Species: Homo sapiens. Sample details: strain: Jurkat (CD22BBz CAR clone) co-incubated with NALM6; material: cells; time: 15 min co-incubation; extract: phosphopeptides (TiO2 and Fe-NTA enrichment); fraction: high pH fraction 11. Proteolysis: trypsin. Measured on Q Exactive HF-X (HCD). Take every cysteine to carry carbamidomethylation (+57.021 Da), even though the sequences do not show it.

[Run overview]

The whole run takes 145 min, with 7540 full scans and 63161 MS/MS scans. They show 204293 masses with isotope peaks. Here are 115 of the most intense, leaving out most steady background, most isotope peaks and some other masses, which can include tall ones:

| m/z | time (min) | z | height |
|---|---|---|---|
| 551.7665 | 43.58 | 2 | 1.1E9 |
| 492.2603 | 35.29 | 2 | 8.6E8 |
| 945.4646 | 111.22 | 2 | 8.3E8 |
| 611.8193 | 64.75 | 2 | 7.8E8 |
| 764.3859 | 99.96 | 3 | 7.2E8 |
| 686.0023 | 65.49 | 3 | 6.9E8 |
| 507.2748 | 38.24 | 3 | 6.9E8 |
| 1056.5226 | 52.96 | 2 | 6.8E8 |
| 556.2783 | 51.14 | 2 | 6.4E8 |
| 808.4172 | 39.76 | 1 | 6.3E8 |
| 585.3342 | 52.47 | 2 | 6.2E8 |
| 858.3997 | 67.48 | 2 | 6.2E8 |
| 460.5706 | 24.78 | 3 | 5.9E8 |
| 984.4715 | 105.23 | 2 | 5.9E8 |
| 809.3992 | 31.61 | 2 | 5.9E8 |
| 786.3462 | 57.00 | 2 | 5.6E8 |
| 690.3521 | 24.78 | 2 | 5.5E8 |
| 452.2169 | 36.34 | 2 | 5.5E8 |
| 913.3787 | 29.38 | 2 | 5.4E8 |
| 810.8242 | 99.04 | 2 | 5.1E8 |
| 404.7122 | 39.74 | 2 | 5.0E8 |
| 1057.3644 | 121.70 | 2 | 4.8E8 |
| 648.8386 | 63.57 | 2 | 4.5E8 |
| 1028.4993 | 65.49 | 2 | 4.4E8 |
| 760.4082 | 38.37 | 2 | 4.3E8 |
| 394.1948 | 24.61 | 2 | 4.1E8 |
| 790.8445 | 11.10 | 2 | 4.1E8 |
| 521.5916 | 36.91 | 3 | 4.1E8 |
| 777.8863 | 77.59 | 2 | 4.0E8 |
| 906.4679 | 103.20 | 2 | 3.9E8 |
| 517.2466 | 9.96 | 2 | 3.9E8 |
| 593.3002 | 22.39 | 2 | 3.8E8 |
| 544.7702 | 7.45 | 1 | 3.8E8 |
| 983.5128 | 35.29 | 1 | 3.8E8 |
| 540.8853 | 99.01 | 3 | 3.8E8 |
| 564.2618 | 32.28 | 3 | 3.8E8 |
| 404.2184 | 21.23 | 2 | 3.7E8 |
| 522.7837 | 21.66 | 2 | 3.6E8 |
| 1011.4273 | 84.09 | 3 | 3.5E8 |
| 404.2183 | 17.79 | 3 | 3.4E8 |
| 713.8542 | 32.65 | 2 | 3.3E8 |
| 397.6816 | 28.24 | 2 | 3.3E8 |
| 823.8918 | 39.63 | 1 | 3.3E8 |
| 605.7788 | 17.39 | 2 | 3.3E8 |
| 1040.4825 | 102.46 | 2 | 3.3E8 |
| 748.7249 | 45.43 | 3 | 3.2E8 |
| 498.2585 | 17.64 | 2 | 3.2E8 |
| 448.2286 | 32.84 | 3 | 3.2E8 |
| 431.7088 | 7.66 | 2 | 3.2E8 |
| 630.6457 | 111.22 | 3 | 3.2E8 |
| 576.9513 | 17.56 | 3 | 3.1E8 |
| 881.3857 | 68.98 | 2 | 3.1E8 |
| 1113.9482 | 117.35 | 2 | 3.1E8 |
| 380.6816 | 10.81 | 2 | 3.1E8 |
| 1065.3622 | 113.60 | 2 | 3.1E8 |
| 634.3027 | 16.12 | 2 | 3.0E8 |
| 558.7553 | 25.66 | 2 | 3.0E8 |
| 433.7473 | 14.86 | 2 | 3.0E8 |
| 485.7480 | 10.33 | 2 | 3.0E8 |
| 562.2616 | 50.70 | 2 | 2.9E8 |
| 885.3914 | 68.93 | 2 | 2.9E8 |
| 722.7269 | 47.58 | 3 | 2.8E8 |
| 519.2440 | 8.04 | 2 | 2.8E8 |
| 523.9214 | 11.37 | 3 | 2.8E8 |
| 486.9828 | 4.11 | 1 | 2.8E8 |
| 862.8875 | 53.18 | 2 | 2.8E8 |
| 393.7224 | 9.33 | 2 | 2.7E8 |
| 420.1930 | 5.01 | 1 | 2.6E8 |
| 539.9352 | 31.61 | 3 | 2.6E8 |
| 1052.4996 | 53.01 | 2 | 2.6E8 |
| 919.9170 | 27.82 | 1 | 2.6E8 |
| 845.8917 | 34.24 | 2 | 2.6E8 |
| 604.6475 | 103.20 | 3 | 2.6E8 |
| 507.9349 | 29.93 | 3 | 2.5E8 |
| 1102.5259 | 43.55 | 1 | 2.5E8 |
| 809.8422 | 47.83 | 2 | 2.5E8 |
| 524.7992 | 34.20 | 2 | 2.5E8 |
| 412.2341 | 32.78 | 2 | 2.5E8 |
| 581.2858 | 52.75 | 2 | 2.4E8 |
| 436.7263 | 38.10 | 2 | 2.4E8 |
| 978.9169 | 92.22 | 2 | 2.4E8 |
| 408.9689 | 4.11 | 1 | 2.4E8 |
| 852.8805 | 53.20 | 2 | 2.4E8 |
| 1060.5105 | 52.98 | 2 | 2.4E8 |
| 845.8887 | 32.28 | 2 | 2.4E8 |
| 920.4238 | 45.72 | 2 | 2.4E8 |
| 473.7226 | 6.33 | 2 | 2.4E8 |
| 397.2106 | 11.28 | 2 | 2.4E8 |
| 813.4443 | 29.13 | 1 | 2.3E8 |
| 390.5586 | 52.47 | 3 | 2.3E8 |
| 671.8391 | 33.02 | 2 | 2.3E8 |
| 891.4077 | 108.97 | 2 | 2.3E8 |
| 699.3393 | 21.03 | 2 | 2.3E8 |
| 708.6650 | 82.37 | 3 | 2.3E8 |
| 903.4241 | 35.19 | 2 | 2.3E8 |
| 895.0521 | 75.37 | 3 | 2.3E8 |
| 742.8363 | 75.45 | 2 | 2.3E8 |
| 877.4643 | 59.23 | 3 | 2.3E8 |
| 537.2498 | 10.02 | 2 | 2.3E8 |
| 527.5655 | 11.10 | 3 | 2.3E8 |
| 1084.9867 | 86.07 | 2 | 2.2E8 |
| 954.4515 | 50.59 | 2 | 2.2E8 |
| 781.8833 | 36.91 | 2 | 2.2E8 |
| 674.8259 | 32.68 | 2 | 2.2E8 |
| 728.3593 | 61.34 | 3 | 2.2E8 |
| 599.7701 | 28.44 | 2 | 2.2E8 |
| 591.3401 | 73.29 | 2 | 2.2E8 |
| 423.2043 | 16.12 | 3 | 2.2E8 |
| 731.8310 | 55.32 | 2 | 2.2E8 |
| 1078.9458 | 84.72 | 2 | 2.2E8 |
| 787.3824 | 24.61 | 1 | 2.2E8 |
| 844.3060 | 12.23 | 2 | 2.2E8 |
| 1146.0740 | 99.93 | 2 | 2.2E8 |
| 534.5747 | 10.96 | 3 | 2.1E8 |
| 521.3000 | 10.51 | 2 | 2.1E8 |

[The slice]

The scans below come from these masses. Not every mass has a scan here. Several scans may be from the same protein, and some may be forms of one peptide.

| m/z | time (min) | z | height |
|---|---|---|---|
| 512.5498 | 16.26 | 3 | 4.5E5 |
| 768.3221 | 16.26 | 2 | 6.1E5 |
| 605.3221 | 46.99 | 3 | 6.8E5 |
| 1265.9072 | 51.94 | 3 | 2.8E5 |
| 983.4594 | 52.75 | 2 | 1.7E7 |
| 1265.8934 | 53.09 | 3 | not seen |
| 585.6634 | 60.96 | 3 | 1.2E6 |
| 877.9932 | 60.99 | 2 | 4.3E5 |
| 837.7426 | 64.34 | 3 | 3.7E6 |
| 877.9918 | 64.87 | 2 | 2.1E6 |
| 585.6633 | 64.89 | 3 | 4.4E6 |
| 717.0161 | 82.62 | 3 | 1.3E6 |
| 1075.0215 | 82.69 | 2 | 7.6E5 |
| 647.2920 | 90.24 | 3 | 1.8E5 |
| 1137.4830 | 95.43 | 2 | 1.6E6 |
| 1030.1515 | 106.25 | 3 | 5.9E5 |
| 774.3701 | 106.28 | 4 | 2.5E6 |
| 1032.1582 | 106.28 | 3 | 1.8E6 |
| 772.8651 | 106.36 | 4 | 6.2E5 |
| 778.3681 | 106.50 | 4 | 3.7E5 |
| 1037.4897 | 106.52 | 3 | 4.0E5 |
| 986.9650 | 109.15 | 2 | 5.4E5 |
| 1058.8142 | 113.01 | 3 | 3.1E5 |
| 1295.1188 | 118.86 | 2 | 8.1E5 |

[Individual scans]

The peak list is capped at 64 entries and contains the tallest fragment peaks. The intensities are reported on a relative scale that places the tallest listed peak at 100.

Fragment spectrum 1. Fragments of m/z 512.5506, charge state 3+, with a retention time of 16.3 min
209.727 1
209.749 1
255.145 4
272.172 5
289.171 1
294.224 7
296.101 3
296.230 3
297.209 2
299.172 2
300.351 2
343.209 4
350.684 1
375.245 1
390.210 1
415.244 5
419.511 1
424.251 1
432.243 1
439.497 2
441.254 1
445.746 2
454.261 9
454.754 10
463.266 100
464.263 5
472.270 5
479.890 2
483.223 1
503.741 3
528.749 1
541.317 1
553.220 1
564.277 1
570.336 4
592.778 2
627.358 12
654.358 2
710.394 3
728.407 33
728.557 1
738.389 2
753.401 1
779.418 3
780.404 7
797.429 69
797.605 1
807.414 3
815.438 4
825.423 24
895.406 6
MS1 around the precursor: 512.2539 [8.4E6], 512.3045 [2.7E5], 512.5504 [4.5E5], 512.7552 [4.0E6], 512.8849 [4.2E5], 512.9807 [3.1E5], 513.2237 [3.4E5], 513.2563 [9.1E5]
Fragment matches: y6^2 (350.684); y10^2 (528.749); y11^2 (564.277); y12^2 (592.778); prec-H3PO4^3 (479.890)
First choice: SS[Phospho]PGAGPSDHHSASR[Label:13C(6)] (prob. 35%); else S[Phospho]SPGAGPSDHHSASR[Label:13C(6)] (prob. 15%)
Positional isomers that this scan does not fully resolve.
Source protein: Lysine-specific demethylase 2A (KDM2A, Q9Y2K7), if the peptide is right

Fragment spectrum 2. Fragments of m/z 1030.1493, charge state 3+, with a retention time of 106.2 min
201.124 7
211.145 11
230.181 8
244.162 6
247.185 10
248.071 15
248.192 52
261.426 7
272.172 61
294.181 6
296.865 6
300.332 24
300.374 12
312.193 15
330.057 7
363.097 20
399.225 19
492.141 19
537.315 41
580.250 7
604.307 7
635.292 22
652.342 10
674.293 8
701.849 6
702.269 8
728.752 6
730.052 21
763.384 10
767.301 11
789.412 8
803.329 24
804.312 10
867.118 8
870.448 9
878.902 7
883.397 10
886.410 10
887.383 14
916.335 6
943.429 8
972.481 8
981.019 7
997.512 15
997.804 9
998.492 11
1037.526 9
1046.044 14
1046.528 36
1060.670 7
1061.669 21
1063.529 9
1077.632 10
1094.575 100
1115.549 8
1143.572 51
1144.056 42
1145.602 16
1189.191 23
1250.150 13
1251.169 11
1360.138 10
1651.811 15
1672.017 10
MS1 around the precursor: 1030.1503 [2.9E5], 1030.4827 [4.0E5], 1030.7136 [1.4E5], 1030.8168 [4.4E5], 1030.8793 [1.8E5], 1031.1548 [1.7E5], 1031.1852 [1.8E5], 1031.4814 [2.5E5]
Fragment matches: y2 (272.172); y5 (635.292); y7 (887.383); y20^2 (1143.572); b2 (248.071); b3 (363.097); b4 (492.141); b6 (702.269); b7 (803.329); y5-H3PO4 (537.315); y6-H3PO4 (652.342); y7-H3PO4 (789.412); y18-H3PO4^2 (997.512); y19-H3PO4^2 (1046.044); y20-H3PO4^2 (1094.575); y23-H3PO4^2 (1250.150); b25-H3PO4^2 (1360.138); int PL (211.145); int PLT-H2O (294.181); int PLT (312.193)
First choice: SCDEPLTPPPHSPTSMLQLIHDPVS[Phospho]PR (prob. 90%)
Source protein: Lysine-specific demethylase 2A (KDM2A, Q9Y2K7)

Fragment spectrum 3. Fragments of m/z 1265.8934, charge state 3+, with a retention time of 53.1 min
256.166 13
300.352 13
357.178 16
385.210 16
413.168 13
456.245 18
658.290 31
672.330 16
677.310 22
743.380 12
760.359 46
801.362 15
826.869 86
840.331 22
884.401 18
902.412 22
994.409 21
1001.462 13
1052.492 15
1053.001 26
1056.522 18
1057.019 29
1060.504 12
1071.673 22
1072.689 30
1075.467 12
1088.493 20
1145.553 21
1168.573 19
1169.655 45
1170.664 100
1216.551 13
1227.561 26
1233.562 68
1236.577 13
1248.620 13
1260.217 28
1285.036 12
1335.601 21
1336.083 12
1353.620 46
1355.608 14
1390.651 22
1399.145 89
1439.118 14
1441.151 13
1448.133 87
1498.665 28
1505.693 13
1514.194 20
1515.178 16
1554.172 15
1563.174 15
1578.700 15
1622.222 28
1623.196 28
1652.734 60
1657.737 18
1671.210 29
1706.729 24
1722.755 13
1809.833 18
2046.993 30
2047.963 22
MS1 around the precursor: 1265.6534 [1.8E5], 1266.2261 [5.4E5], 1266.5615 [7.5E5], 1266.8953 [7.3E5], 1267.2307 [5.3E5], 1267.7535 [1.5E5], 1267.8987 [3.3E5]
Fragment matches: y6 (743.380); b3 (256.166); b4 (385.210); b5 (456.245); b7 (672.330); b8 (801.362); b9 (902.412); b18 (1809.833); y26-NH3^2 (1439.118); b9-H2O (884.401); b21-H2O (2046.993); b21-NH3 (2047.963); b30-NH3^2 (1554.172); prec-NH3^3 (1260.217)
First choice: VGVEASEETPQTSSSSAR[Label:13C(6)]PGTPSDHQS[Phospho]QEASQFER[Label:13C(6)] (prob. 25%); else VGVEASEETPQTSSSSAR[Label:13C(6)]PGT[Phospho]PSDHQSQEASQFER[Label:13C(6)] (prob. 5%); else VGVEASEETPQTSSSSAR[Label:13C(6)]PGTPS[Phospho]DHQSQEASQFER[Label:13C(6)] (prob. 5%); else VGVEASEETPQTS[Phospho]SSSAR[Label:13C(6)]PGTPSDHQSQEASQFER[Label:13C(6)] (prob. 5%)
Positional isomers that this scan does not fully resolve.
Source protein: GRB10-interacting GYF protein 2 (GIGYF2, Q6Y7W6), if the peptide is right

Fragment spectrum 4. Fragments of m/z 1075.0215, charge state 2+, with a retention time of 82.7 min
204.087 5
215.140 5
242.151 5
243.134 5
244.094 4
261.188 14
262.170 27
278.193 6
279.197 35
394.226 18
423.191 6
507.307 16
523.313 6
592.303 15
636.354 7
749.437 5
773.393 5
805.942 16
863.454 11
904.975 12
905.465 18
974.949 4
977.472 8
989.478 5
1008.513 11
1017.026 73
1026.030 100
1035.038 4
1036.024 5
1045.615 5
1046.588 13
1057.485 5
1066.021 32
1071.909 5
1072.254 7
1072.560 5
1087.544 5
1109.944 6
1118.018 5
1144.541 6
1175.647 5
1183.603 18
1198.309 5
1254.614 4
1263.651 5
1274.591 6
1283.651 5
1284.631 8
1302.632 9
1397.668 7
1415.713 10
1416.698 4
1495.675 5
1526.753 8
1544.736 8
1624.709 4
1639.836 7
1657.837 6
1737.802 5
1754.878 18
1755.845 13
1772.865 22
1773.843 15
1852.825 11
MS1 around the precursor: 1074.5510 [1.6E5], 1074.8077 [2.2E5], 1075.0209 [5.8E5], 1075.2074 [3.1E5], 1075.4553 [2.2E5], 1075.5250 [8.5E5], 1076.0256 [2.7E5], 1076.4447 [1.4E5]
Fragment matches: y2 (279.197); y3 (394.226); y4 (507.307); y5 (636.354); y6 (749.437); y13^2 (805.942); y14^2 (863.454); b2 (243.134); b14 (1755.845); y2-H2O (261.188); y2-NH3 (262.170); y15-H3PO4^2 (904.975); b11-H3PO4 (1302.632); b12-H3PO4 (1415.713); b12-H2O (1495.675); b13-H2O (1624.709); b14-H3PO4 (1657.837); b14-H2O (1737.802); b15-H3PO4 (1772.865); b15-H2O (1852.825); a2 (215.140); prec-H3PO4^2 (1026.030); prec-H2O^2 (1066.021); int LQ (242.151); int DQ (244.094)
First choice: ELT[Phospho]DEEAER[Label:13C(6)]LQLEIDQK[Label:2H(4)] (prob. 99%)
Source protein: Nuclear migration protein nudC (NUDC, Q9Y266)

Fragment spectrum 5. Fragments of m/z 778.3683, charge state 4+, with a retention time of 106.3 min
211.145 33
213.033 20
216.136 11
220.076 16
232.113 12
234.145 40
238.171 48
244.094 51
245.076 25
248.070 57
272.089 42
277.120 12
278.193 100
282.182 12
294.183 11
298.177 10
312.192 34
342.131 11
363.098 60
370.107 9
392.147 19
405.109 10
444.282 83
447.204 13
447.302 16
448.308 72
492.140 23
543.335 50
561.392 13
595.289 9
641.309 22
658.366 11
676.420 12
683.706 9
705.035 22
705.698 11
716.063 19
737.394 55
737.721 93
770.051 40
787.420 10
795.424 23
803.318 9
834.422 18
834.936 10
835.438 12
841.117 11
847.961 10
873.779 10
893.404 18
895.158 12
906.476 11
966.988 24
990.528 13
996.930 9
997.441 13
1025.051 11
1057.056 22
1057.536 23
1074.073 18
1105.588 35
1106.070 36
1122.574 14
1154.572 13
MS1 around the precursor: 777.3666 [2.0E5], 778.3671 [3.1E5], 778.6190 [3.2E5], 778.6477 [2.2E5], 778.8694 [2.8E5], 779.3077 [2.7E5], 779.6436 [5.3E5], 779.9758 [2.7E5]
Relative to scan 2, the neutral mass is about 22.02 Da heavier. Shared peaks include scan 2's b2, b3, b4 and b7. Shifted by that mass, divided by the ion's charge: scan 2's y20^2 to 1154.572.
Fragment matches: y2 (278.193); y5 (641.309); y7 (893.404); y7^2 (447.204); y20^2 (1154.572); y20^3 (770.051); y23^3 (873.779); b2 (248.070); b3 (363.098); b4 (492.140); b7 (803.318); b9 (997.441); y5-H3PO4 (543.335); y6-H3PO4 (658.366); y7-H3PO4 (795.424); y15-H3PO4^2 (847.961); y19-H3PO4^2 (1057.056); y20-H3PO4^2 (1105.588); y20-CH4SO^2 (1122.574); a2 (220.076); int PLT-H2O (294.183); int PLT (312.192); int DEP (342.131); int CDE (405.109)
First choice: SCDEPLTPPPHSPTSM[Oxidation]LQLIHDPVS[Phospho]PR[Label:13C(6)] (prob. 90%)
Source protein: Lysine-specific demethylase 2A (KDM2A, Q9Y2K7)

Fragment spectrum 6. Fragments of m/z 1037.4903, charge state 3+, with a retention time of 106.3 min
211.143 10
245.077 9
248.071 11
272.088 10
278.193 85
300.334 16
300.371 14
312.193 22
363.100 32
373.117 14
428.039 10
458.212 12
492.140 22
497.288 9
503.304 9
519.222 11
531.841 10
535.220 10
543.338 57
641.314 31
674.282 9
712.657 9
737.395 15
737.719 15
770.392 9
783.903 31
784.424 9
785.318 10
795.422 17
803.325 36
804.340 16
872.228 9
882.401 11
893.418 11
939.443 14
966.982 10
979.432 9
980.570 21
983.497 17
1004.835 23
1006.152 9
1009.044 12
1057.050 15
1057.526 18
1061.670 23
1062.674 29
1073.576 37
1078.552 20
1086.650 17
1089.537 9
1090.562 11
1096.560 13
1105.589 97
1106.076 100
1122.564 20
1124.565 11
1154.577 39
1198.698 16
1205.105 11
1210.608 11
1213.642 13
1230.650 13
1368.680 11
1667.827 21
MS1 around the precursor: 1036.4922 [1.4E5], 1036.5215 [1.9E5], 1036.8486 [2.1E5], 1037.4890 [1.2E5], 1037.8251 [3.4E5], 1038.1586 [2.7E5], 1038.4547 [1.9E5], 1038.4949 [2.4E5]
Same neutral mass as scan 5, at another charge and at about the same time. Shared peaks include scan 5's b2, b3, b4, b7, y2, y5, y7 and y20^2.
Fragment matches: y2 (278.193); y5 (641.314); y7 (893.418); y18^2 (1057.526); y20^2 (1154.577); y21^2 (1205.105); b2 (248.071); b3 (363.100); b4 (492.140); b7 (803.325); y5-H3PO4 (543.338); y7-H3PO4 (795.422); y19-H3PO4^2 (1057.050); y20-H3PO4^2 (1105.589); b7-H2O (785.318); b9-H2O (979.432); prec-H3PO4^3 (1004.835); int DE (245.077); int PLT (312.193)
First choice: SCDEPLTPPPHSPTSM[Oxidation]LQLIHDPVS[Phospho]PR[Label:13C(6)] (prob. 90%)
Source protein: Lysine-specific demethylase 2A (KDM2A, Q9Y2K7)

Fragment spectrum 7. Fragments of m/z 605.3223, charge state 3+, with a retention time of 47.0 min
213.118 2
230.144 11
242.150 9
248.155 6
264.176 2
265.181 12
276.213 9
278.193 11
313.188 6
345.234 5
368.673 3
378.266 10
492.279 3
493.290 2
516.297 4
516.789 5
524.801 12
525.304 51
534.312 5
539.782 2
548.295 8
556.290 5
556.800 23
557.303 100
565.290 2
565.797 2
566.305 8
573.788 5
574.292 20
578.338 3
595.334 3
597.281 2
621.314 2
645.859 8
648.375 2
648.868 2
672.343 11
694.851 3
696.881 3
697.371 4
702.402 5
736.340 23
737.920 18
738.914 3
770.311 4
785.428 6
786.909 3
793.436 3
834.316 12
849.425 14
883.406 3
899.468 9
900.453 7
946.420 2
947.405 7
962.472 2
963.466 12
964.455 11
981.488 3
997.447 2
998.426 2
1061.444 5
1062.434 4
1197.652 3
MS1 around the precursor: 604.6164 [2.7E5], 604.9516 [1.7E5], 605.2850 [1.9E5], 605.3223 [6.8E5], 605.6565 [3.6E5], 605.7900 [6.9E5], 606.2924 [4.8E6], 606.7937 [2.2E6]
Fragment matches: y2 (278.193); y9^2 (565.290); y12^2 (694.851); y14^2 (786.909); b2 (242.150); b3 (313.188); y9-H3PO4^2 (516.297); y9-H2O^2 (556.290); y11-H3PO4^2 (595.334); y12-H3PO4^2 (645.859); y13-H3PO4^2 (702.402); y14-H3PO4^2 (737.920); y9^2 iso1 (565.797)
First choice: LQAITASSANLR[Label:13C(6)]HS[Phospho]PR[Label:13C(6)] (prob. 75%); else LQAITASS[Phospho]ANLR[Label:13C(6)]HSPR[Label:13C(6)] (prob. 10%)
Positional isomers that this scan does not fully resolve.
Source protein: Lysine-specific demethylase 2A (KDM2A, Q9Y2K7)

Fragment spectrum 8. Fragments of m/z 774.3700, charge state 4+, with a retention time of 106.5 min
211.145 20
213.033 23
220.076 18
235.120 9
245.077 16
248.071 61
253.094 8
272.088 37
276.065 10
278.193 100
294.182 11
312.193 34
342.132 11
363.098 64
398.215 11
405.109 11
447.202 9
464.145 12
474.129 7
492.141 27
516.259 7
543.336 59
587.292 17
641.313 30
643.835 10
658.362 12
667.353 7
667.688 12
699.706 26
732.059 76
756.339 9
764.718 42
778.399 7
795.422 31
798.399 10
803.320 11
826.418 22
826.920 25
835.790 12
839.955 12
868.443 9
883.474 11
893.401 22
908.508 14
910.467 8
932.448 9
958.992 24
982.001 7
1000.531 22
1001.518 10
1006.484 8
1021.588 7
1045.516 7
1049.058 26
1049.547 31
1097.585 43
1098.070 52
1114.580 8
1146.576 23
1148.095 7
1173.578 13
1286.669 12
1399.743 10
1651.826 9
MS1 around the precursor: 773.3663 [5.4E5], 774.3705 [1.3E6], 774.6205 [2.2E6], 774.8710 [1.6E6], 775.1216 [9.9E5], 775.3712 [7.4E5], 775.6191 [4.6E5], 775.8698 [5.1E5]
Against scan 2, the neutral mass is about 6.02 Da heavier. Shared peaks include scan 2's b2, b3, b4 and b7. Moved by the same mass, divided by the ion's charge: that scan's y2 to 278.193, y5 to 641.313, y7 to 893.401, y20^2 to 1146.576.
Fragment matches: y2 (278.193); y5 (641.313); y6 (756.339); y7 (893.401); y7^2 (447.202); y8 (1006.484); y20^2 (1146.576); y20^3 (764.718); y21^3 (798.399); y23^3 (868.443); b2 (248.071); b3 (363.098); b4 (492.141); b7 (803.320); y5-H3PO4 (543.336); y6-H3PO4 (658.362); y7-H3PO4 (795.422); y7-H3PO4^2 (398.215); y8-H3PO4 (908.508); y9-H3PO4 (1021.588); y15-H3PO4^2 (839.955); y16-H3PO4^2 (883.474); y18-H3PO4^2 (1000.531); y19-H3PO4^2 (1049.058); y20-H3PO4^2 (1097.585); b4-H2O (474.129); a2 (220.076); a4 (464.145); int PL (211.145); int PH (235.120); int DE (245.077); int HD (253.094); int CD (276.065); int PLT-H2O (294.182); int PLT (312.193); int DEP (342.132); int CDE (405.109); int PPPHS (516.259)
First choice: SCDEPLTPPPHSPTSMLQLIHDPVS[Phospho]PR[Label:13C(6)] (prob. 99%)
Source protein: Lysine-specific demethylase 2A (KDM2A, Q9Y2K7)

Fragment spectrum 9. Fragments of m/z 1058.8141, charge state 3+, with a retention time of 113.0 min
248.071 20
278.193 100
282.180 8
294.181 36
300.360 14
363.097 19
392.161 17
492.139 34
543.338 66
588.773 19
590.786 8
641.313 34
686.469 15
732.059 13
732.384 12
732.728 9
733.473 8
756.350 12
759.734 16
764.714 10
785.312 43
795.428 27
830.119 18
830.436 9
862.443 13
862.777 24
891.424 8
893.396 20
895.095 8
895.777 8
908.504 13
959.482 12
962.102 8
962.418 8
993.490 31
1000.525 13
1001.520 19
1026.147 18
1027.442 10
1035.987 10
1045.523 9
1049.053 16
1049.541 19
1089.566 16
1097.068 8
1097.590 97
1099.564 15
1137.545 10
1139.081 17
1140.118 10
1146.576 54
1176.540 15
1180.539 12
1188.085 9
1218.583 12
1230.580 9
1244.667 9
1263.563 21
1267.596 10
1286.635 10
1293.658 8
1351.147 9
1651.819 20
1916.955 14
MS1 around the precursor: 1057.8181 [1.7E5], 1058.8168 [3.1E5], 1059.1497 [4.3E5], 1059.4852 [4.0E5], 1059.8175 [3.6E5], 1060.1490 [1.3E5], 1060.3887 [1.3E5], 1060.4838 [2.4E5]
Relative to scan 8, the neutral mass is about 79.97 Da heavier. The peaks in common include scan 8's b2, b3, b4, y2, y5, y6, y7 and y20^2.
Fragment matches: y2 (278.193); y5 (641.313); y6 (756.350); y7 (893.396); y20^2 (1146.576); b2 (248.071); b3 (363.097); b4 (492.139); y5-H3PO4 (543.338); y7-H3PO4 (795.428); y8-H3PO4 (908.504); y18-H3PO4^2 (1000.525); y19-H3PO4^2 (1049.053); y20-H3PO4^2 (1097.590); y21-H3PO4^2 (1188.085); b7-H3PO4 (785.312); b19-H3PO4^2 (1035.987); b22-H3PO4^2 (1218.583); prec-H3PO4^3 (1026.147); int PLT[Phospho] (392.161)
First choice: SCDEPLT[Phospho]PPPHSPTSMLQLIHDPVS[Phospho]PR[Label:13C(6)] (prob. 90%)
Source protein: Lysine-specific demethylase 2A (KDM2A, Q9Y2K7)

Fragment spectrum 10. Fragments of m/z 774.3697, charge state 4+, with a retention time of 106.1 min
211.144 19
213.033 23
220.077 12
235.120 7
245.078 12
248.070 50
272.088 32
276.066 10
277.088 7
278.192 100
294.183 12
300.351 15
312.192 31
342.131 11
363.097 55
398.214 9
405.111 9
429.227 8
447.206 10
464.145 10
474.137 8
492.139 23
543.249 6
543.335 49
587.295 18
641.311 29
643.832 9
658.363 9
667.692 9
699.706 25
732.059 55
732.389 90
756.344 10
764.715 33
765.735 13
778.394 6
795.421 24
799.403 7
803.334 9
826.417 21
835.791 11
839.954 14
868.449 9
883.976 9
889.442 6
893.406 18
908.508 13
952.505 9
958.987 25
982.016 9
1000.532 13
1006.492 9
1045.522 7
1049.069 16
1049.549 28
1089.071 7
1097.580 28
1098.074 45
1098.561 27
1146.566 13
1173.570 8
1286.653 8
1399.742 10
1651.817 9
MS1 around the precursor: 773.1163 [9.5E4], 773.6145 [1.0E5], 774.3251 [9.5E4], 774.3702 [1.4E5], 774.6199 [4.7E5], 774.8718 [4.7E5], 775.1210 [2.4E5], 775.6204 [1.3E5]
The same precursor as scan 8 and at about the same time. Recurring here: scan 8's y5, y6, y7, y7^2, y8, y20^2, y20^3 and y23^3.
Fragment matches: y2 (278.192); y5 (641.311); y6 (756.344); y7 (893.406); y7^2 (447.206); y8 (1006.492); y20^2 (1146.566); y20^3 (764.715); y23^3 (868.449); b2 (248.070); b3 (363.097); b4 (492.139); b7 (803.334); y5-H3PO4 (543.335); y6-H3PO4 (658.363); y7-H3PO4 (795.421); y7-H3PO4^2 (398.214); y8-H3PO4 (908.508); y15-H3PO4^2 (839.954); y18-H3PO4^2 (1000.532); y19-H3PO4^2 (1049.069); y20-H3PO4^2 (1097.580); b4-H2O (474.137); a2 (220.077); a4 (464.145); int PL (211.144); int PH (235.120); int DE (245.078); int CD (276.066); int PLT-H2O (294.183); int PLT (312.192); int DEP (342.131); int CDE (405.111); int PPPH (429.227); y20-H3PO4^2 iso1 (1098.074)
First choice: SCDEPLTPPPHSPTSMLQLIHDPVS[Phospho]PR[Label:13C(6)] (prob. 90%)
Source protein: Lysine-specific demethylase 2A (KDM2A, Q9Y2K7)

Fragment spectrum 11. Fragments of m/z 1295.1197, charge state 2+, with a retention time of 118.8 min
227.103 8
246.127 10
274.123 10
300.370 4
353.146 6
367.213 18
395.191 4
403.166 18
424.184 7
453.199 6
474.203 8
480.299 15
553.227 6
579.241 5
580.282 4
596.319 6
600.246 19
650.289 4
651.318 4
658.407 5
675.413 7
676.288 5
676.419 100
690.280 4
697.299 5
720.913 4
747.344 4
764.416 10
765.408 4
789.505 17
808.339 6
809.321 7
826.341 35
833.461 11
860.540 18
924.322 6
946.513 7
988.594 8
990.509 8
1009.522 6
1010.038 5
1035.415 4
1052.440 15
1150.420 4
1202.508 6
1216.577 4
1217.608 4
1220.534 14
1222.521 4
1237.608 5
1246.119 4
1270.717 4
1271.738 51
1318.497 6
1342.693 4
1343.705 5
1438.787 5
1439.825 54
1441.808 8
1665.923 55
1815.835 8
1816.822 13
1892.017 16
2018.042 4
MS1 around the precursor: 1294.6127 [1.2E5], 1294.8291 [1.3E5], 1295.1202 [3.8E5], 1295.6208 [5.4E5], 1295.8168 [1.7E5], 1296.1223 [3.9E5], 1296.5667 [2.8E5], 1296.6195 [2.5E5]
Fragment matches: y3 (367.213); y4 (480.299); y6 (676.419); y7 (789.505); y8 (860.540); y9 (988.594); y11 (1271.738); y13 (1439.825); y15 (1665.923); y15^2 (833.461); y17 (1892.017); y17^2 (946.513); b2 (274.123); b3 (403.166); b4 (474.203); b8 (924.322); b10 (1150.420); b12 (1318.497); y6-H2O (658.407); y19-H3PO4 (2018.042); b6-H3PO4 (600.246); b7-H3PO4 (697.299); b8-H3PO4 (826.341); b10-H3PO4 (1052.440); b12-H3PO4 (1220.534); b17-H3PO4 (1815.835); a2 (246.127); int PE (227.103); int PEPE (453.199); int PWQAL (596.319)
First choice: CLEAGS[Phospho]PEPEPAPWQALPVLSEK[Label:2H(4)] (prob. 99%)
Source protein: Probable inactive tRNA-specific adenosine deaminase-like protein 3 (ADAT3, Q96EY9)

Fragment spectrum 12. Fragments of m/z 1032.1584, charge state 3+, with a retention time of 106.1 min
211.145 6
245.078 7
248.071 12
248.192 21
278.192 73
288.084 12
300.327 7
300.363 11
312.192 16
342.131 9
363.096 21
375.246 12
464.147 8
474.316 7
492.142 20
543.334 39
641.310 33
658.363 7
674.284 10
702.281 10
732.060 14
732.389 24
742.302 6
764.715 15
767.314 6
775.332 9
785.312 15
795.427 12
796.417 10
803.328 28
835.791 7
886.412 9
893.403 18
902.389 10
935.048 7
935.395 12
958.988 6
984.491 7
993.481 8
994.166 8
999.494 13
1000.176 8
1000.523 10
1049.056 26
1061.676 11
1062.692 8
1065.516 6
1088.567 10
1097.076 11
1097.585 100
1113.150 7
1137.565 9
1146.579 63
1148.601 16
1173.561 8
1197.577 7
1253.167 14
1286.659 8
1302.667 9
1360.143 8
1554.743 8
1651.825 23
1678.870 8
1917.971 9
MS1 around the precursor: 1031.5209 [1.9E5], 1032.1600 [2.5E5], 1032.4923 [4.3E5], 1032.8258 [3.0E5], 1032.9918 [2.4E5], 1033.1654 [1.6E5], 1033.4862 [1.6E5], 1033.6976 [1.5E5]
The same neutral mass as scan 8, at another charge and at about the same time. Recurring here: that scan's b2, b3, b4, b7, y2, y5, y7 and y20^2.
Fragment matches: y2 (278.192); y5 (641.310); y7 (893.403); y20^2 (1146.579); b2 (248.071); b3 (363.096); b4 (492.142); b6 (702.281); b7 (803.328); y5-H3PO4 (543.334); y6-H3PO4 (658.363); y7-H3PO4 (795.427); y18-H3PO4^2 (1000.523); y19-H3PO4^2 (1049.056); y20-H3PO4^2 (1097.585); y20-H2O^2 (1137.565); y23-H3PO4^2 (1253.167); b7-H2O (785.312); b25-H3PO4^2 (1360.143); a4 (464.147); a6 (674.284); a7 (775.332); prec-H3PO4^3 (999.494); int PL (211.145); int DE (245.078); int PLT (312.192); int DEP (342.131)
First choice: SCDEPLTPPPHSPTSMLQLIHDPVS[Phospho]PR[Label:13C(6)] (prob. 90%)
Source protein: Lysine-specific demethylase 2A (KDM2A, Q9Y2K7)

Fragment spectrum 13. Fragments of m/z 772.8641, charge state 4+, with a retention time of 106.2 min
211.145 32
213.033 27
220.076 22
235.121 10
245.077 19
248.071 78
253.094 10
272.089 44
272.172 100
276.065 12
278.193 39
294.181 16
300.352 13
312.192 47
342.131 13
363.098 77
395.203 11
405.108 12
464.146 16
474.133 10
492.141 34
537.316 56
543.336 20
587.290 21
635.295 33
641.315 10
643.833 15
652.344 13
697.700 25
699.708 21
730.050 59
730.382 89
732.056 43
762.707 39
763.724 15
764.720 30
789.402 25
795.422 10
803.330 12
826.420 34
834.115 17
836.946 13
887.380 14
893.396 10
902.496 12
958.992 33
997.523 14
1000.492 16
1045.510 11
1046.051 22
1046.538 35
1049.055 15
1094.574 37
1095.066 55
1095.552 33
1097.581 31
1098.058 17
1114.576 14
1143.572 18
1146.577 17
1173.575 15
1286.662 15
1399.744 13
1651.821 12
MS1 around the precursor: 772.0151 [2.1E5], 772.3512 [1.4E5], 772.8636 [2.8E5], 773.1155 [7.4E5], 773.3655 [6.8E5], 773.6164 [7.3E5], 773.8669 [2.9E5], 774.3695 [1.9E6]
Same neutral mass as scan 2, at another charge and at about the same time. The peaks in common include scan 2's b2, b3, b4, b7, y2, y5, y7 and y20^2.
Fragment matches: y2 (272.172); y5 (635.295); y7 (887.380); y20^2 (1143.572); y20^3 (762.707); b2 (248.071); b3 (363.098); b4 (492.141); b7 (803.330); y5-H3PO4 (537.316); y6-H3PO4 (652.344); y7-H3PO4 (789.402); y7-H3PO4^2 (395.203); y8-H3PO4 (902.496); y15-H3PO4^2 (836.946); y18-H3PO4^2 (997.523); y19-H3PO4^2 (1046.051); y20-H3PO4^2 (1094.574); b4-H2O (474.133); a2 (220.076); a4 (464.146); int PLT-H2O (294.181); int PLT (312.192); int DEP (342.131); int CDE (405.108); y20-H3PO4^2 iso1 (1095.066)
First choice: SCDEPLTPPPHSPTSMLQLIHDPVS[Phospho]PR (prob. 90%)
Source protein: Lysine-specific demethylase 2A (KDM2A, Q9Y2K7)

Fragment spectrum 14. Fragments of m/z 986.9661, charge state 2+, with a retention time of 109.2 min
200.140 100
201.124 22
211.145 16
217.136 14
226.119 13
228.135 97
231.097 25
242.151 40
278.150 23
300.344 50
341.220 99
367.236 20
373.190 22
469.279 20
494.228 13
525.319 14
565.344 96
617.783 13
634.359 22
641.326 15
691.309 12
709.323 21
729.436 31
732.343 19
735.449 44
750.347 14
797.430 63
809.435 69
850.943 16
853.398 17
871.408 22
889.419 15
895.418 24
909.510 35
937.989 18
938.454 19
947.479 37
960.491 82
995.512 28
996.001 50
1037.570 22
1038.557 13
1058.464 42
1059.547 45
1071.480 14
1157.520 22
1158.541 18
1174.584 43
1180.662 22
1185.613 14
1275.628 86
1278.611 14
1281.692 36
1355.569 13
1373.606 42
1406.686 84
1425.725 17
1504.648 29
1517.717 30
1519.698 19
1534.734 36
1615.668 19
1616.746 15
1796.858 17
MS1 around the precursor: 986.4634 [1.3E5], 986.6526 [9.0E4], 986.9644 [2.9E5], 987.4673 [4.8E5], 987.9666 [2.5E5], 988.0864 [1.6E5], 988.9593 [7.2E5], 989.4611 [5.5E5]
Fragment matches: y3 (367.236); y5 (565.344); y6 (732.343); y7 (895.418); y8 (1058.464); y9 (1157.520); y11 (1373.606); y12 (1504.648); b2 (228.135); b3 (341.220); b4 (469.279); y6-H3PO4 (634.359); y7-H3PO4 (797.430); y8-H3PO4 (960.491); y9-H3PO4 (1059.547); y10-H3PO4 (1174.584); y11-H3PO4 (1275.628); y12-H3PO4 (1406.686); y13-H3PO4 (1534.734); y13-NH3 (1615.668); a2 (200.140); prec-H3PO4^2 (937.989); int LQ (242.151); int LQM (373.190)
First choice: NLLQMTDVYYS[Phospho]PTSVR[Label:13C(6)] (prob. 98%)
Source protein: Protein HEG homolog 1 (HEG1, Q9ULI3)

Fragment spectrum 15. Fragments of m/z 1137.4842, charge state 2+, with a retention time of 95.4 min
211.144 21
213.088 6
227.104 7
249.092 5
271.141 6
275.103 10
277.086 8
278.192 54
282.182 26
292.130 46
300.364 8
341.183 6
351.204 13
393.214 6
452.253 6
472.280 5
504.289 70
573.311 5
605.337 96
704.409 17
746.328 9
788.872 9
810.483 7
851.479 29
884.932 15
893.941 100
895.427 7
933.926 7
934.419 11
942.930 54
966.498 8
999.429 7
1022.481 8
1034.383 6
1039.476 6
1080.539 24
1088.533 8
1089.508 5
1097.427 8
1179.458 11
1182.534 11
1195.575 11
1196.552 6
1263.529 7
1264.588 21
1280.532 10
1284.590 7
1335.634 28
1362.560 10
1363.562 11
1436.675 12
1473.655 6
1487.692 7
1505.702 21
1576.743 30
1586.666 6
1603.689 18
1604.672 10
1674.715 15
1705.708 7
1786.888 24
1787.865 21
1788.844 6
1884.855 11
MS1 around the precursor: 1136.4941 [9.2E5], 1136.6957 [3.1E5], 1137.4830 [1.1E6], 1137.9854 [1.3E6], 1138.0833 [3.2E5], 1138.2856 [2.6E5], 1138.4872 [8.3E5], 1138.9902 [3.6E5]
Fragment matches: y2 (278.192); y4 (504.289); y5 (605.337); y6 (704.409); y7 (851.479); y8 (966.498); y9 (1080.539); y10 (1195.575); y11 (1362.560); b2 (292.130); b5 (573.311); y11-H3PO4 (1264.588); y12-H3PO4 (1335.634); y13-H3PO4 (1436.675); y14-H3PO4 (1603.689); y15-H3PO4 (1674.715); y17-H3PO4 (1884.855); y17-H3PO4^2 (942.930); b2-NH3 (275.103); int PL (211.144); int PE (227.104); int PLA (282.182); y11 iso1 (1363.562)
First choice: YQPLAS[Phospho]TAS[Phospho]DNDFVTPEPR[Label:13C(6)] (prob. 95%)
Source protein: Condensin complex subunit 1 (NCAPD2, Q15021)

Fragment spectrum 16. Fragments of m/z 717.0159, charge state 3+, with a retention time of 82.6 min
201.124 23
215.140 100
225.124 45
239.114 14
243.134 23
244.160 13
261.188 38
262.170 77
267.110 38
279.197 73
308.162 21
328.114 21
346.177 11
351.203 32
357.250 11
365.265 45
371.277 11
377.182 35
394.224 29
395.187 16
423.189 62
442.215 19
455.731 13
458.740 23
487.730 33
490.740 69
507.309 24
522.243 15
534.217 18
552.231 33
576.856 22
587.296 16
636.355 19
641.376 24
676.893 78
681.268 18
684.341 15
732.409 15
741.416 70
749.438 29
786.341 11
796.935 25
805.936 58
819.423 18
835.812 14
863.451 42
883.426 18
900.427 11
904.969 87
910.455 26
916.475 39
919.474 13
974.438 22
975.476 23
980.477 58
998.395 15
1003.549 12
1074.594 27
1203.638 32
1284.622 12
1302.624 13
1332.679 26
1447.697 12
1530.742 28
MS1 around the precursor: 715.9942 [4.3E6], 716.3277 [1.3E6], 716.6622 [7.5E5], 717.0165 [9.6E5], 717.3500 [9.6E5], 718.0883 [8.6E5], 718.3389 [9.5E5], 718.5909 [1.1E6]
Same neutral mass as scan 4, in a different charge state and at about the same time. Shared peaks include scan 4's b2, y2, y3, y4, y5, y6, y13^2 and y14^2.
Fragment matches: y2 (279.197); y3 (394.224); y4 (507.309); y5 (636.355); y6 (749.438); y9^2 (576.856); y10^2 (641.376); y11^2 (676.893); y12^2 (741.416); y13^2 (805.936); y14^2 (863.451); b2 (243.134); y2-H2O (261.188); y2-NH3 (262.170); y6-NH3 (732.409); y13-H2O^2 (796.935); y15-H3PO4^2 (904.969); b2-H2O (225.124); b11-H3PO4 (1302.624); a2 (215.140)
First choice: ELT[Phospho]DEEAER[Label:13C(6)]LQLEIDQK[Label:2H(4)] (prob. 99%)
Source protein: Nuclear migration protein nudC (NUDC, Q9Y266)

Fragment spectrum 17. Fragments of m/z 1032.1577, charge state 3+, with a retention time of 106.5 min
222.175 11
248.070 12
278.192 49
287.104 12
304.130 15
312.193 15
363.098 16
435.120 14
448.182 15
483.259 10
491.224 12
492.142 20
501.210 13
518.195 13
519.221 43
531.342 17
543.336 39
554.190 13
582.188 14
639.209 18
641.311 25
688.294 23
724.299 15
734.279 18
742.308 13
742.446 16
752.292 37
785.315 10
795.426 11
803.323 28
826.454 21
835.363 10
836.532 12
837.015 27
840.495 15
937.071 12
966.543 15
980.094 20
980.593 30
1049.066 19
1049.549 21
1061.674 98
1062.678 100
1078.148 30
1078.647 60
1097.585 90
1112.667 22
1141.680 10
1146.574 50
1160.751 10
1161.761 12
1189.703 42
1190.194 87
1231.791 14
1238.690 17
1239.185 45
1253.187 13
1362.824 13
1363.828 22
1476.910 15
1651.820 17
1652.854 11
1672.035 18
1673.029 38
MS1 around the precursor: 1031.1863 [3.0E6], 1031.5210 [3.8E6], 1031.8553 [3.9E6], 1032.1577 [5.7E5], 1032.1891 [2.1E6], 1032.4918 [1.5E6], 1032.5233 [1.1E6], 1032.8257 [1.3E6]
The same neutral mass as scan 8, in a different charge state and at about the same time. Shared peaks include scan 8's b2, b3, b4, b7, y2, y5 and y20^2.
Fragment matches: y2 (278.192); y5 (641.311); y20^2 (1146.574); b2 (248.070); b3 (363.098); b4 (492.142); b7 (803.323); y5-H3PO4 (543.336); y7-H3PO4 (795.426); y19-H3PO4^2 (1049.066); y20-H3PO4^2 (1097.585); y23-H3PO4^2 (1253.187); b7-H2O (785.315); int PLT (312.193)
First choice: SCDEPLTPPPHSPTSMLQLIHDPVS[Phospho]PR[Label:13C(6)] (prob. 90%)
Source protein: Lysine-specific demethylase 2A (KDM2A, Q9Y2K7)

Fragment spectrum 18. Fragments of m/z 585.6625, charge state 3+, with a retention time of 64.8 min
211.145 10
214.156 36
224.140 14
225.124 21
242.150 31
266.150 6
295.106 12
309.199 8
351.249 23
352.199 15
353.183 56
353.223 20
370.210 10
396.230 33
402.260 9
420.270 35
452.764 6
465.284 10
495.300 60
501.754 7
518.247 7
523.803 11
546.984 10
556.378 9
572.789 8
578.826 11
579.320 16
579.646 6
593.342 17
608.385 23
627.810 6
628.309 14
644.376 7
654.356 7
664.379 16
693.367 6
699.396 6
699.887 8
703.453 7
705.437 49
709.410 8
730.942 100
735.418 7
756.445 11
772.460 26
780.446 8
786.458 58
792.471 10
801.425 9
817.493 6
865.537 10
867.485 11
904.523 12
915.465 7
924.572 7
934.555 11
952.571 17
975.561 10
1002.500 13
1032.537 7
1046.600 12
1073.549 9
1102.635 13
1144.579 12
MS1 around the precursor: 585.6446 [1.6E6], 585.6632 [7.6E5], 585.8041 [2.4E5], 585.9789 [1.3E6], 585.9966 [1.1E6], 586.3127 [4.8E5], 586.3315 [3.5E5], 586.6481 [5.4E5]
Fragment matches: y3 (309.199); y4 (396.230); y5 (495.300); y6 (608.385); y7 (705.437); y7^2 (353.223); y8 (792.471); y12 (1102.635); y15^2 (730.942); b2 (295.106); y16-H3PO4^2 (772.460); b9-H3PO4 (865.537); b10-H3PO4 (952.571); b10-H2O (1032.537); int R[Label:13C(6)]PAA (402.260)
First choice: LT[Phospho]PVR[Label:13C(6)]PAAASPIVSGAR[Label:13C(6)] (prob. 99%)
Source protein: Lysine-specific demethylase 2A (KDM2A, Q9Y2K7)

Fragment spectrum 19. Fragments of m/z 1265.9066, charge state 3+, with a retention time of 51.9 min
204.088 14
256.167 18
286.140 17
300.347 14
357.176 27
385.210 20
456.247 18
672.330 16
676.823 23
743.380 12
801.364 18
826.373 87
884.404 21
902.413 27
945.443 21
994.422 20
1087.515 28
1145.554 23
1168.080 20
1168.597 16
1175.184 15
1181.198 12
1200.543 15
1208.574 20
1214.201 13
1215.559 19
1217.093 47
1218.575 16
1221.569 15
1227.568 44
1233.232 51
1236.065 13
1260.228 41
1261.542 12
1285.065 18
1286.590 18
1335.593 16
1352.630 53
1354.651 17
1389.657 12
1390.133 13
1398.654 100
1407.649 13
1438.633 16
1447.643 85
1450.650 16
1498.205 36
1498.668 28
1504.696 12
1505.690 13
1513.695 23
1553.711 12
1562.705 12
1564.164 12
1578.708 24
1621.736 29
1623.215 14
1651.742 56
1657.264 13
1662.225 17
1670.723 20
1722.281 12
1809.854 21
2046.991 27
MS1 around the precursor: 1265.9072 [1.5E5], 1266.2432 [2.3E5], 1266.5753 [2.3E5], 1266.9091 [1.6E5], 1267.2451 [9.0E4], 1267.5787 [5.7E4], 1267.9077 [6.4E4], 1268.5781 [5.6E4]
Fragment matches: y6 (743.380); y9 (1087.515); y10 (1215.559); y11 (1352.630); y11^2 (676.823); y14 (1651.742); y14^2 (826.373); y26^2 (1447.643); y30^2 (1670.723); b3 (256.167); b4 (385.210); b5 (456.247); b7 (672.330); b8 (801.364); b9 (902.413); b18 (1809.854); y11-NH3 (1335.593); y12-NH3 (1450.650); y26-H3PO4^2 (1398.654); y26-H2O^2 (1438.633); y30-H3PO4^2 (1621.736); y30-NH3^2 (1662.225); y31-H3PO4^2 (1657.264); b9-H2O (884.404); b19-NH3^2 (945.443); b21-H3PO4 (2046.991); b30-H3PO4^2 (1513.695); prec-H3PO4^3 (1233.232); prec-NH3^3 (1260.228); int GVE (286.140); int GVEA (357.176)
First choice: VGVEASEETPQTSSSSAR[Label:13C(6)]PGT[Phospho]PSDHQSQEASQFER[Label:13C(6)] (prob. 45%); else VGVEASEETPQTS[Phospho]SSSAR[Label:13C(6)]PGTPSDHQSQEASQFER[Label:13C(6)] (prob. 10%); else VGVEASEETPQTSS[Phospho]SSAR[Label:13C(6)]PGTPSDHQSQEASQFER[Label:13C(6)] (prob. 10%); else VGVEASEETPQTSSS[Phospho]SAR[Label:13C(6)]PGTPSDHQSQEASQFER[Label:13C(6)] (prob. 10%)
Positional isomers that this scan does not fully resolve.
Source protein: GRB10-interacting GYF protein 2 (GIGYF2, Q6Y7W6), if the peptide is right

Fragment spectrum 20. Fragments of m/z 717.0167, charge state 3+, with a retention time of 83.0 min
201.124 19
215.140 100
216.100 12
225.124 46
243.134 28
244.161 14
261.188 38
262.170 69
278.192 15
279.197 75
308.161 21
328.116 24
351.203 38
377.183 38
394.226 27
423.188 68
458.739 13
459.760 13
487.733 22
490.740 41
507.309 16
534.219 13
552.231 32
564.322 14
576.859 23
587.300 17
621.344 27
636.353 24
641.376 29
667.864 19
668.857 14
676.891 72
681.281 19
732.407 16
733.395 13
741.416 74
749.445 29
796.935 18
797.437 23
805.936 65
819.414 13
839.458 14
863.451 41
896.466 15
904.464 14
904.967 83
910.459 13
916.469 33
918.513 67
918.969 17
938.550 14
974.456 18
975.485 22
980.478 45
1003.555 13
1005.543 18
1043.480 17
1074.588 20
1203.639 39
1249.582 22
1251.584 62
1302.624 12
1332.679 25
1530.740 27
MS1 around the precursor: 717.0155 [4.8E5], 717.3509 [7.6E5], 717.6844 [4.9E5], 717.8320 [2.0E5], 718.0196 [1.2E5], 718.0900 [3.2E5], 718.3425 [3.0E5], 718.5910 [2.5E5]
The same neutral mass as scan 4, in a different charge state and at about the same time. Recurring here: scan 4's b2, y2, y3, y4, y5, y13^2 and y14^2.
Fragment matches: y2 (279.197); y3 (394.226); y4 (507.309); y5 (636.353); y9^2 (576.859); y10^2 (641.376); y11^2 (676.891); y12^2 (741.416); y13^2 (805.936); y14^2 (863.451); b2 (243.134); y2-H2O (261.188); y2-NH3 (262.170); y6-NH3 (732.407); y13-H2O^2 (796.935); y15-H3PO4^2 (904.967); b2-H2O (225.124); b11-H3PO4 (1302.624); a2 (215.140); y13-H2O^2 iso1 (797.437)
First choice: ELT[Phospho]DEEAER[Label:13C(6)]LQLEIDQK[Label:2H(4)] (prob. 99%)
Source protein: Nuclear migration protein nudC (NUDC, Q9Y266)

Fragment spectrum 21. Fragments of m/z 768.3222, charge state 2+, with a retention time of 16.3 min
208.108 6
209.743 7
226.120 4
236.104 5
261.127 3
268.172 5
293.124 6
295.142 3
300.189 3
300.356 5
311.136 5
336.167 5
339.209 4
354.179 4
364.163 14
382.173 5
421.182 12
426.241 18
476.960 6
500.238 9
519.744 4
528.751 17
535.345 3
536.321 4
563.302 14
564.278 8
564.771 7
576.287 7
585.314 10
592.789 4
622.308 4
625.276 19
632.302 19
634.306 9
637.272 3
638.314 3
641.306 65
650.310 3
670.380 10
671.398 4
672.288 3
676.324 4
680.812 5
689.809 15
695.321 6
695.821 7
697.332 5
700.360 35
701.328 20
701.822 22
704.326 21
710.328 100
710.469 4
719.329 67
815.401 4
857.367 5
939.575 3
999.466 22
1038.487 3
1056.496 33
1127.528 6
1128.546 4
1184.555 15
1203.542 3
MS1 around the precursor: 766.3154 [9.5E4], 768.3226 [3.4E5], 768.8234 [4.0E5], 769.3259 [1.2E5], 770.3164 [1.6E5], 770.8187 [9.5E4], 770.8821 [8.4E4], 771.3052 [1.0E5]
Fragment matches: y2 (268.172); y3 (339.209); y4 (426.241); y5 (563.302); y6 (700.360); y9 (999.466); y9^2 (500.238); y10 (1056.496); y10^2 (528.751); y11 (1127.528); y12 (1184.555); y13^2 (641.306); y10-H2O (1038.487); y10-H2O^2 (519.744); y13-H2O^2 (632.302); b4-H3PO4 (311.136); b5-H3PO4 (382.173); prec-H3PO4^2 (719.329); int PGA (226.120)
First choice: SS[Phospho]PGAGPSDHHSASR[Label:13C(6)] (prob. 90%); else S[Phospho]SPGAGPSDHHSASR[Label:13C(6)] (prob. 10%)
Positional isomers that this scan does not fully resolve.
Source protein: Lysine-specific demethylase 2A (KDM2A, Q9Y2K7)

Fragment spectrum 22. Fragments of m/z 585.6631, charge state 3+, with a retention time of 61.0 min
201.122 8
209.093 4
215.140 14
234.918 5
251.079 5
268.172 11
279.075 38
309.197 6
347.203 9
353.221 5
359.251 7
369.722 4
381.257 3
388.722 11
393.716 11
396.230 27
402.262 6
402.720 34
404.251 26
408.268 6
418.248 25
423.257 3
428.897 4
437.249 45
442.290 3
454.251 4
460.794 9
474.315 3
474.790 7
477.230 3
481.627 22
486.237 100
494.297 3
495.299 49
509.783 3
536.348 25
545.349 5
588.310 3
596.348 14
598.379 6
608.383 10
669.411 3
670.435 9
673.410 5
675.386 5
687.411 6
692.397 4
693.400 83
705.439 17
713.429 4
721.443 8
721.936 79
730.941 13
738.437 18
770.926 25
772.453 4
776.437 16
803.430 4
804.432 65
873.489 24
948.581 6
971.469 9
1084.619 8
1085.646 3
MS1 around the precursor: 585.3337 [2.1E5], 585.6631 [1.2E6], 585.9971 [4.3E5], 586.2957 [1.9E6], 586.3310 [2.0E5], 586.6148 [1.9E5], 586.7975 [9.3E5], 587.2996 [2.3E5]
The same precursor as scan 18, but 4 min earlier. A modification may sit on another residue here, which would move the fragments between the two sites. Recurring here: that scan's y3, y4, y5, y6, y7 and y7^2.
Fragment matches: y3 (309.197); y4 (396.230); y5 (495.299); y6 (608.383); y7 (705.439); y7^2 (353.221); y15^2 (770.926); b2 (215.140); b6 (670.435); y12-H3PO4 (1084.619); y14-H3PO4^2 (673.410); y15-H3PO4^2 (721.936); y16-H3PO4^2 (772.453); int PVR[Label:13C(6)] (359.251); int PVR[Label:13C(6)]PAA (598.379)
First choice: LTPVR[Label:13C(6)]PAAAS[Phospho]PIVSGAR[Label:13C(6)] (prob. 99%)
Source protein: Lysine-specific demethylase 2A (KDM2A, Q9Y2K7)

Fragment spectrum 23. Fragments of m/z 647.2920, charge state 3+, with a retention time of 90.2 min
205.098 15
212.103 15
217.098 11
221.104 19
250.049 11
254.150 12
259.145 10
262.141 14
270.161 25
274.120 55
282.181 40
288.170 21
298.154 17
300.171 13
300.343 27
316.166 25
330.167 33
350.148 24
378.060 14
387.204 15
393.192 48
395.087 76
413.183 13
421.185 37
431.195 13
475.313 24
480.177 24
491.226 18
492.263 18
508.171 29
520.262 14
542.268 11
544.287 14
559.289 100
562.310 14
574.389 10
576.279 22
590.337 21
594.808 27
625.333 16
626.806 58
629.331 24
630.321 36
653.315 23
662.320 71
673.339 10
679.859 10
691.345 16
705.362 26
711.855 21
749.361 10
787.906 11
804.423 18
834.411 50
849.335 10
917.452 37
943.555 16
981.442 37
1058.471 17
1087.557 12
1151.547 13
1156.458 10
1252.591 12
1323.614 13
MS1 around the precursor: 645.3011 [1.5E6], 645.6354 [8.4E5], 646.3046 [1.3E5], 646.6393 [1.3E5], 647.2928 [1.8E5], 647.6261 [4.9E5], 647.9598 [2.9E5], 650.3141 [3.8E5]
Fragment matches: no ion series assigned
First choice: no reliable match

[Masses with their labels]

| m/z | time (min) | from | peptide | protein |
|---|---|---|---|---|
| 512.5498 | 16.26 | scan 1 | SS[Phospho]PGAGPSDHHSASR[Label:13C(6)] (only a guess) | KDM2A, if the peptide is right |
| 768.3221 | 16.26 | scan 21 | SS[Phospho]PGAGPSDHHSASR[Label:13C(6)] (site uncertain) | KDM2A |
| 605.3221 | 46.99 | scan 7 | LQAITASSANLR[Label:13C(6)]HS[Phospho]PR[Label:13C(6)] (site uncertain) | KDM2A |
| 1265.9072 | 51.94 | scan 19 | VGVEASEETPQTSSSSAR[Label:13C(6)]PGT[Phospho]PSDHQSQEASQFER[Label:13C(6)] (only a guess) | GIGYF2, if the peptide is right |
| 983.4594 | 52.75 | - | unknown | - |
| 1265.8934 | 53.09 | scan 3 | VGVEASEETPQTSSSSAR[Label:13C(6)]PGTPSDHQS[Phospho]QEASQFER[Label:13C(6)] (only a guess) | GIGYF2, if the peptide is right |
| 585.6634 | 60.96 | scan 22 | LTPVR[Label:13C(6)]PAAAS[Phospho]PIVSGAR[Label:13C(6)] | KDM2A |
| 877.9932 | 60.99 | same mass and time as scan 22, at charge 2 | LTPVR[Label:13C(6)]PAAAS[Phospho]PIVSGAR[Label:13C(6)] | KDM2A |
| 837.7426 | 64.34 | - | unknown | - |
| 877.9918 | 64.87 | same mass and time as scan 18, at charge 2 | LT[Phospho]PVR[Label:13C(6)]PAAASPIVSGAR[Label:13C(6)] | KDM2A |
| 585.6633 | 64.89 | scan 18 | LT[Phospho]PVR[Label:13C(6)]PAAASPIVSGAR[Label:13C(6)] | KDM2A |
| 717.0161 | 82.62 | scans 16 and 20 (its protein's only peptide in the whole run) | ELT[Phospho]DEEAER[Label:13C(6)]LQLEIDQK[Label:2H(4)] | NUDC (rests on one peptide) |
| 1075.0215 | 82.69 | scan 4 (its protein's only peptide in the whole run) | ELT[Phospho]DEEAER[Label:13C(6)]LQLEIDQK[Label:2H(4)] | NUDC (rests on one peptide) |
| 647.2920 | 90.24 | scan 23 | unknown | - |
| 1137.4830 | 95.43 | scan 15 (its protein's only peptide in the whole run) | YQPLAS[Phospho]TAS[Phospho]DNDFVTPEPR[Label:13C(6)] | NCAPD2 (rests on one peptide) |
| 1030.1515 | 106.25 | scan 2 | SCDEPLTPPPHSPTSMLQLIHDPVS[Phospho]PR | KDM2A |
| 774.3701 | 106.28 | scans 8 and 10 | SCDEPLTPPPHSPTSMLQLIHDPVS[Phospho]PR[Label:13C(6)] | KDM2A |
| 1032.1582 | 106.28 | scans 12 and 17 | SCDEPLTPPPHSPTSMLQLIHDPVS[Phospho]PR[Label:13C(6)] | KDM2A |
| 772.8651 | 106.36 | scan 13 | SCDEPLTPPPHSPTSMLQLIHDPVS[Phospho]PR | KDM2A |
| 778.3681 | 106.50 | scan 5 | SCDEPLTPPPHSPTSM[Oxidation]LQLIHDPVS[Phospho]PR[Label:13C(6)] | KDM2A |
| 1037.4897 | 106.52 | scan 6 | SCDEPLTPPPHSPTSM[Oxidation]LQLIHDPVS[Phospho]PR[Label:13C(6)] | KDM2A |
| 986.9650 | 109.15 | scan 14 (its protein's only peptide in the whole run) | NLLQMTDVYYS[Phospho]PTSVR[Label:13C(6)] | HEG1 (rests on one peptide) |
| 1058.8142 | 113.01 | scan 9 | SCDEPLT[Phospho]PPPHSPTSMLQLIHDPVS[Phospho]PR[Label:13C(6)] | KDM2A |
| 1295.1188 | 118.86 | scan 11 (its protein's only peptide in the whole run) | CLEAGS[Phospho]PEPEPAPWQALPVLSEK[Label:2H(4)] | ADAT3 (rests on one peptide) |

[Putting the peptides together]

- Scans 2, 5, 6, 7, 8, 9, 10, 12, 13, 17, 18, 21 and 22: 4 peptides of Lysine-specific demethylase 2A (KDM2A, Q9Y2K7). These scans cover residues 549-565, 707-733, 739-753 and 819-834 of its 1162 residues. Scan 1 may belong here too.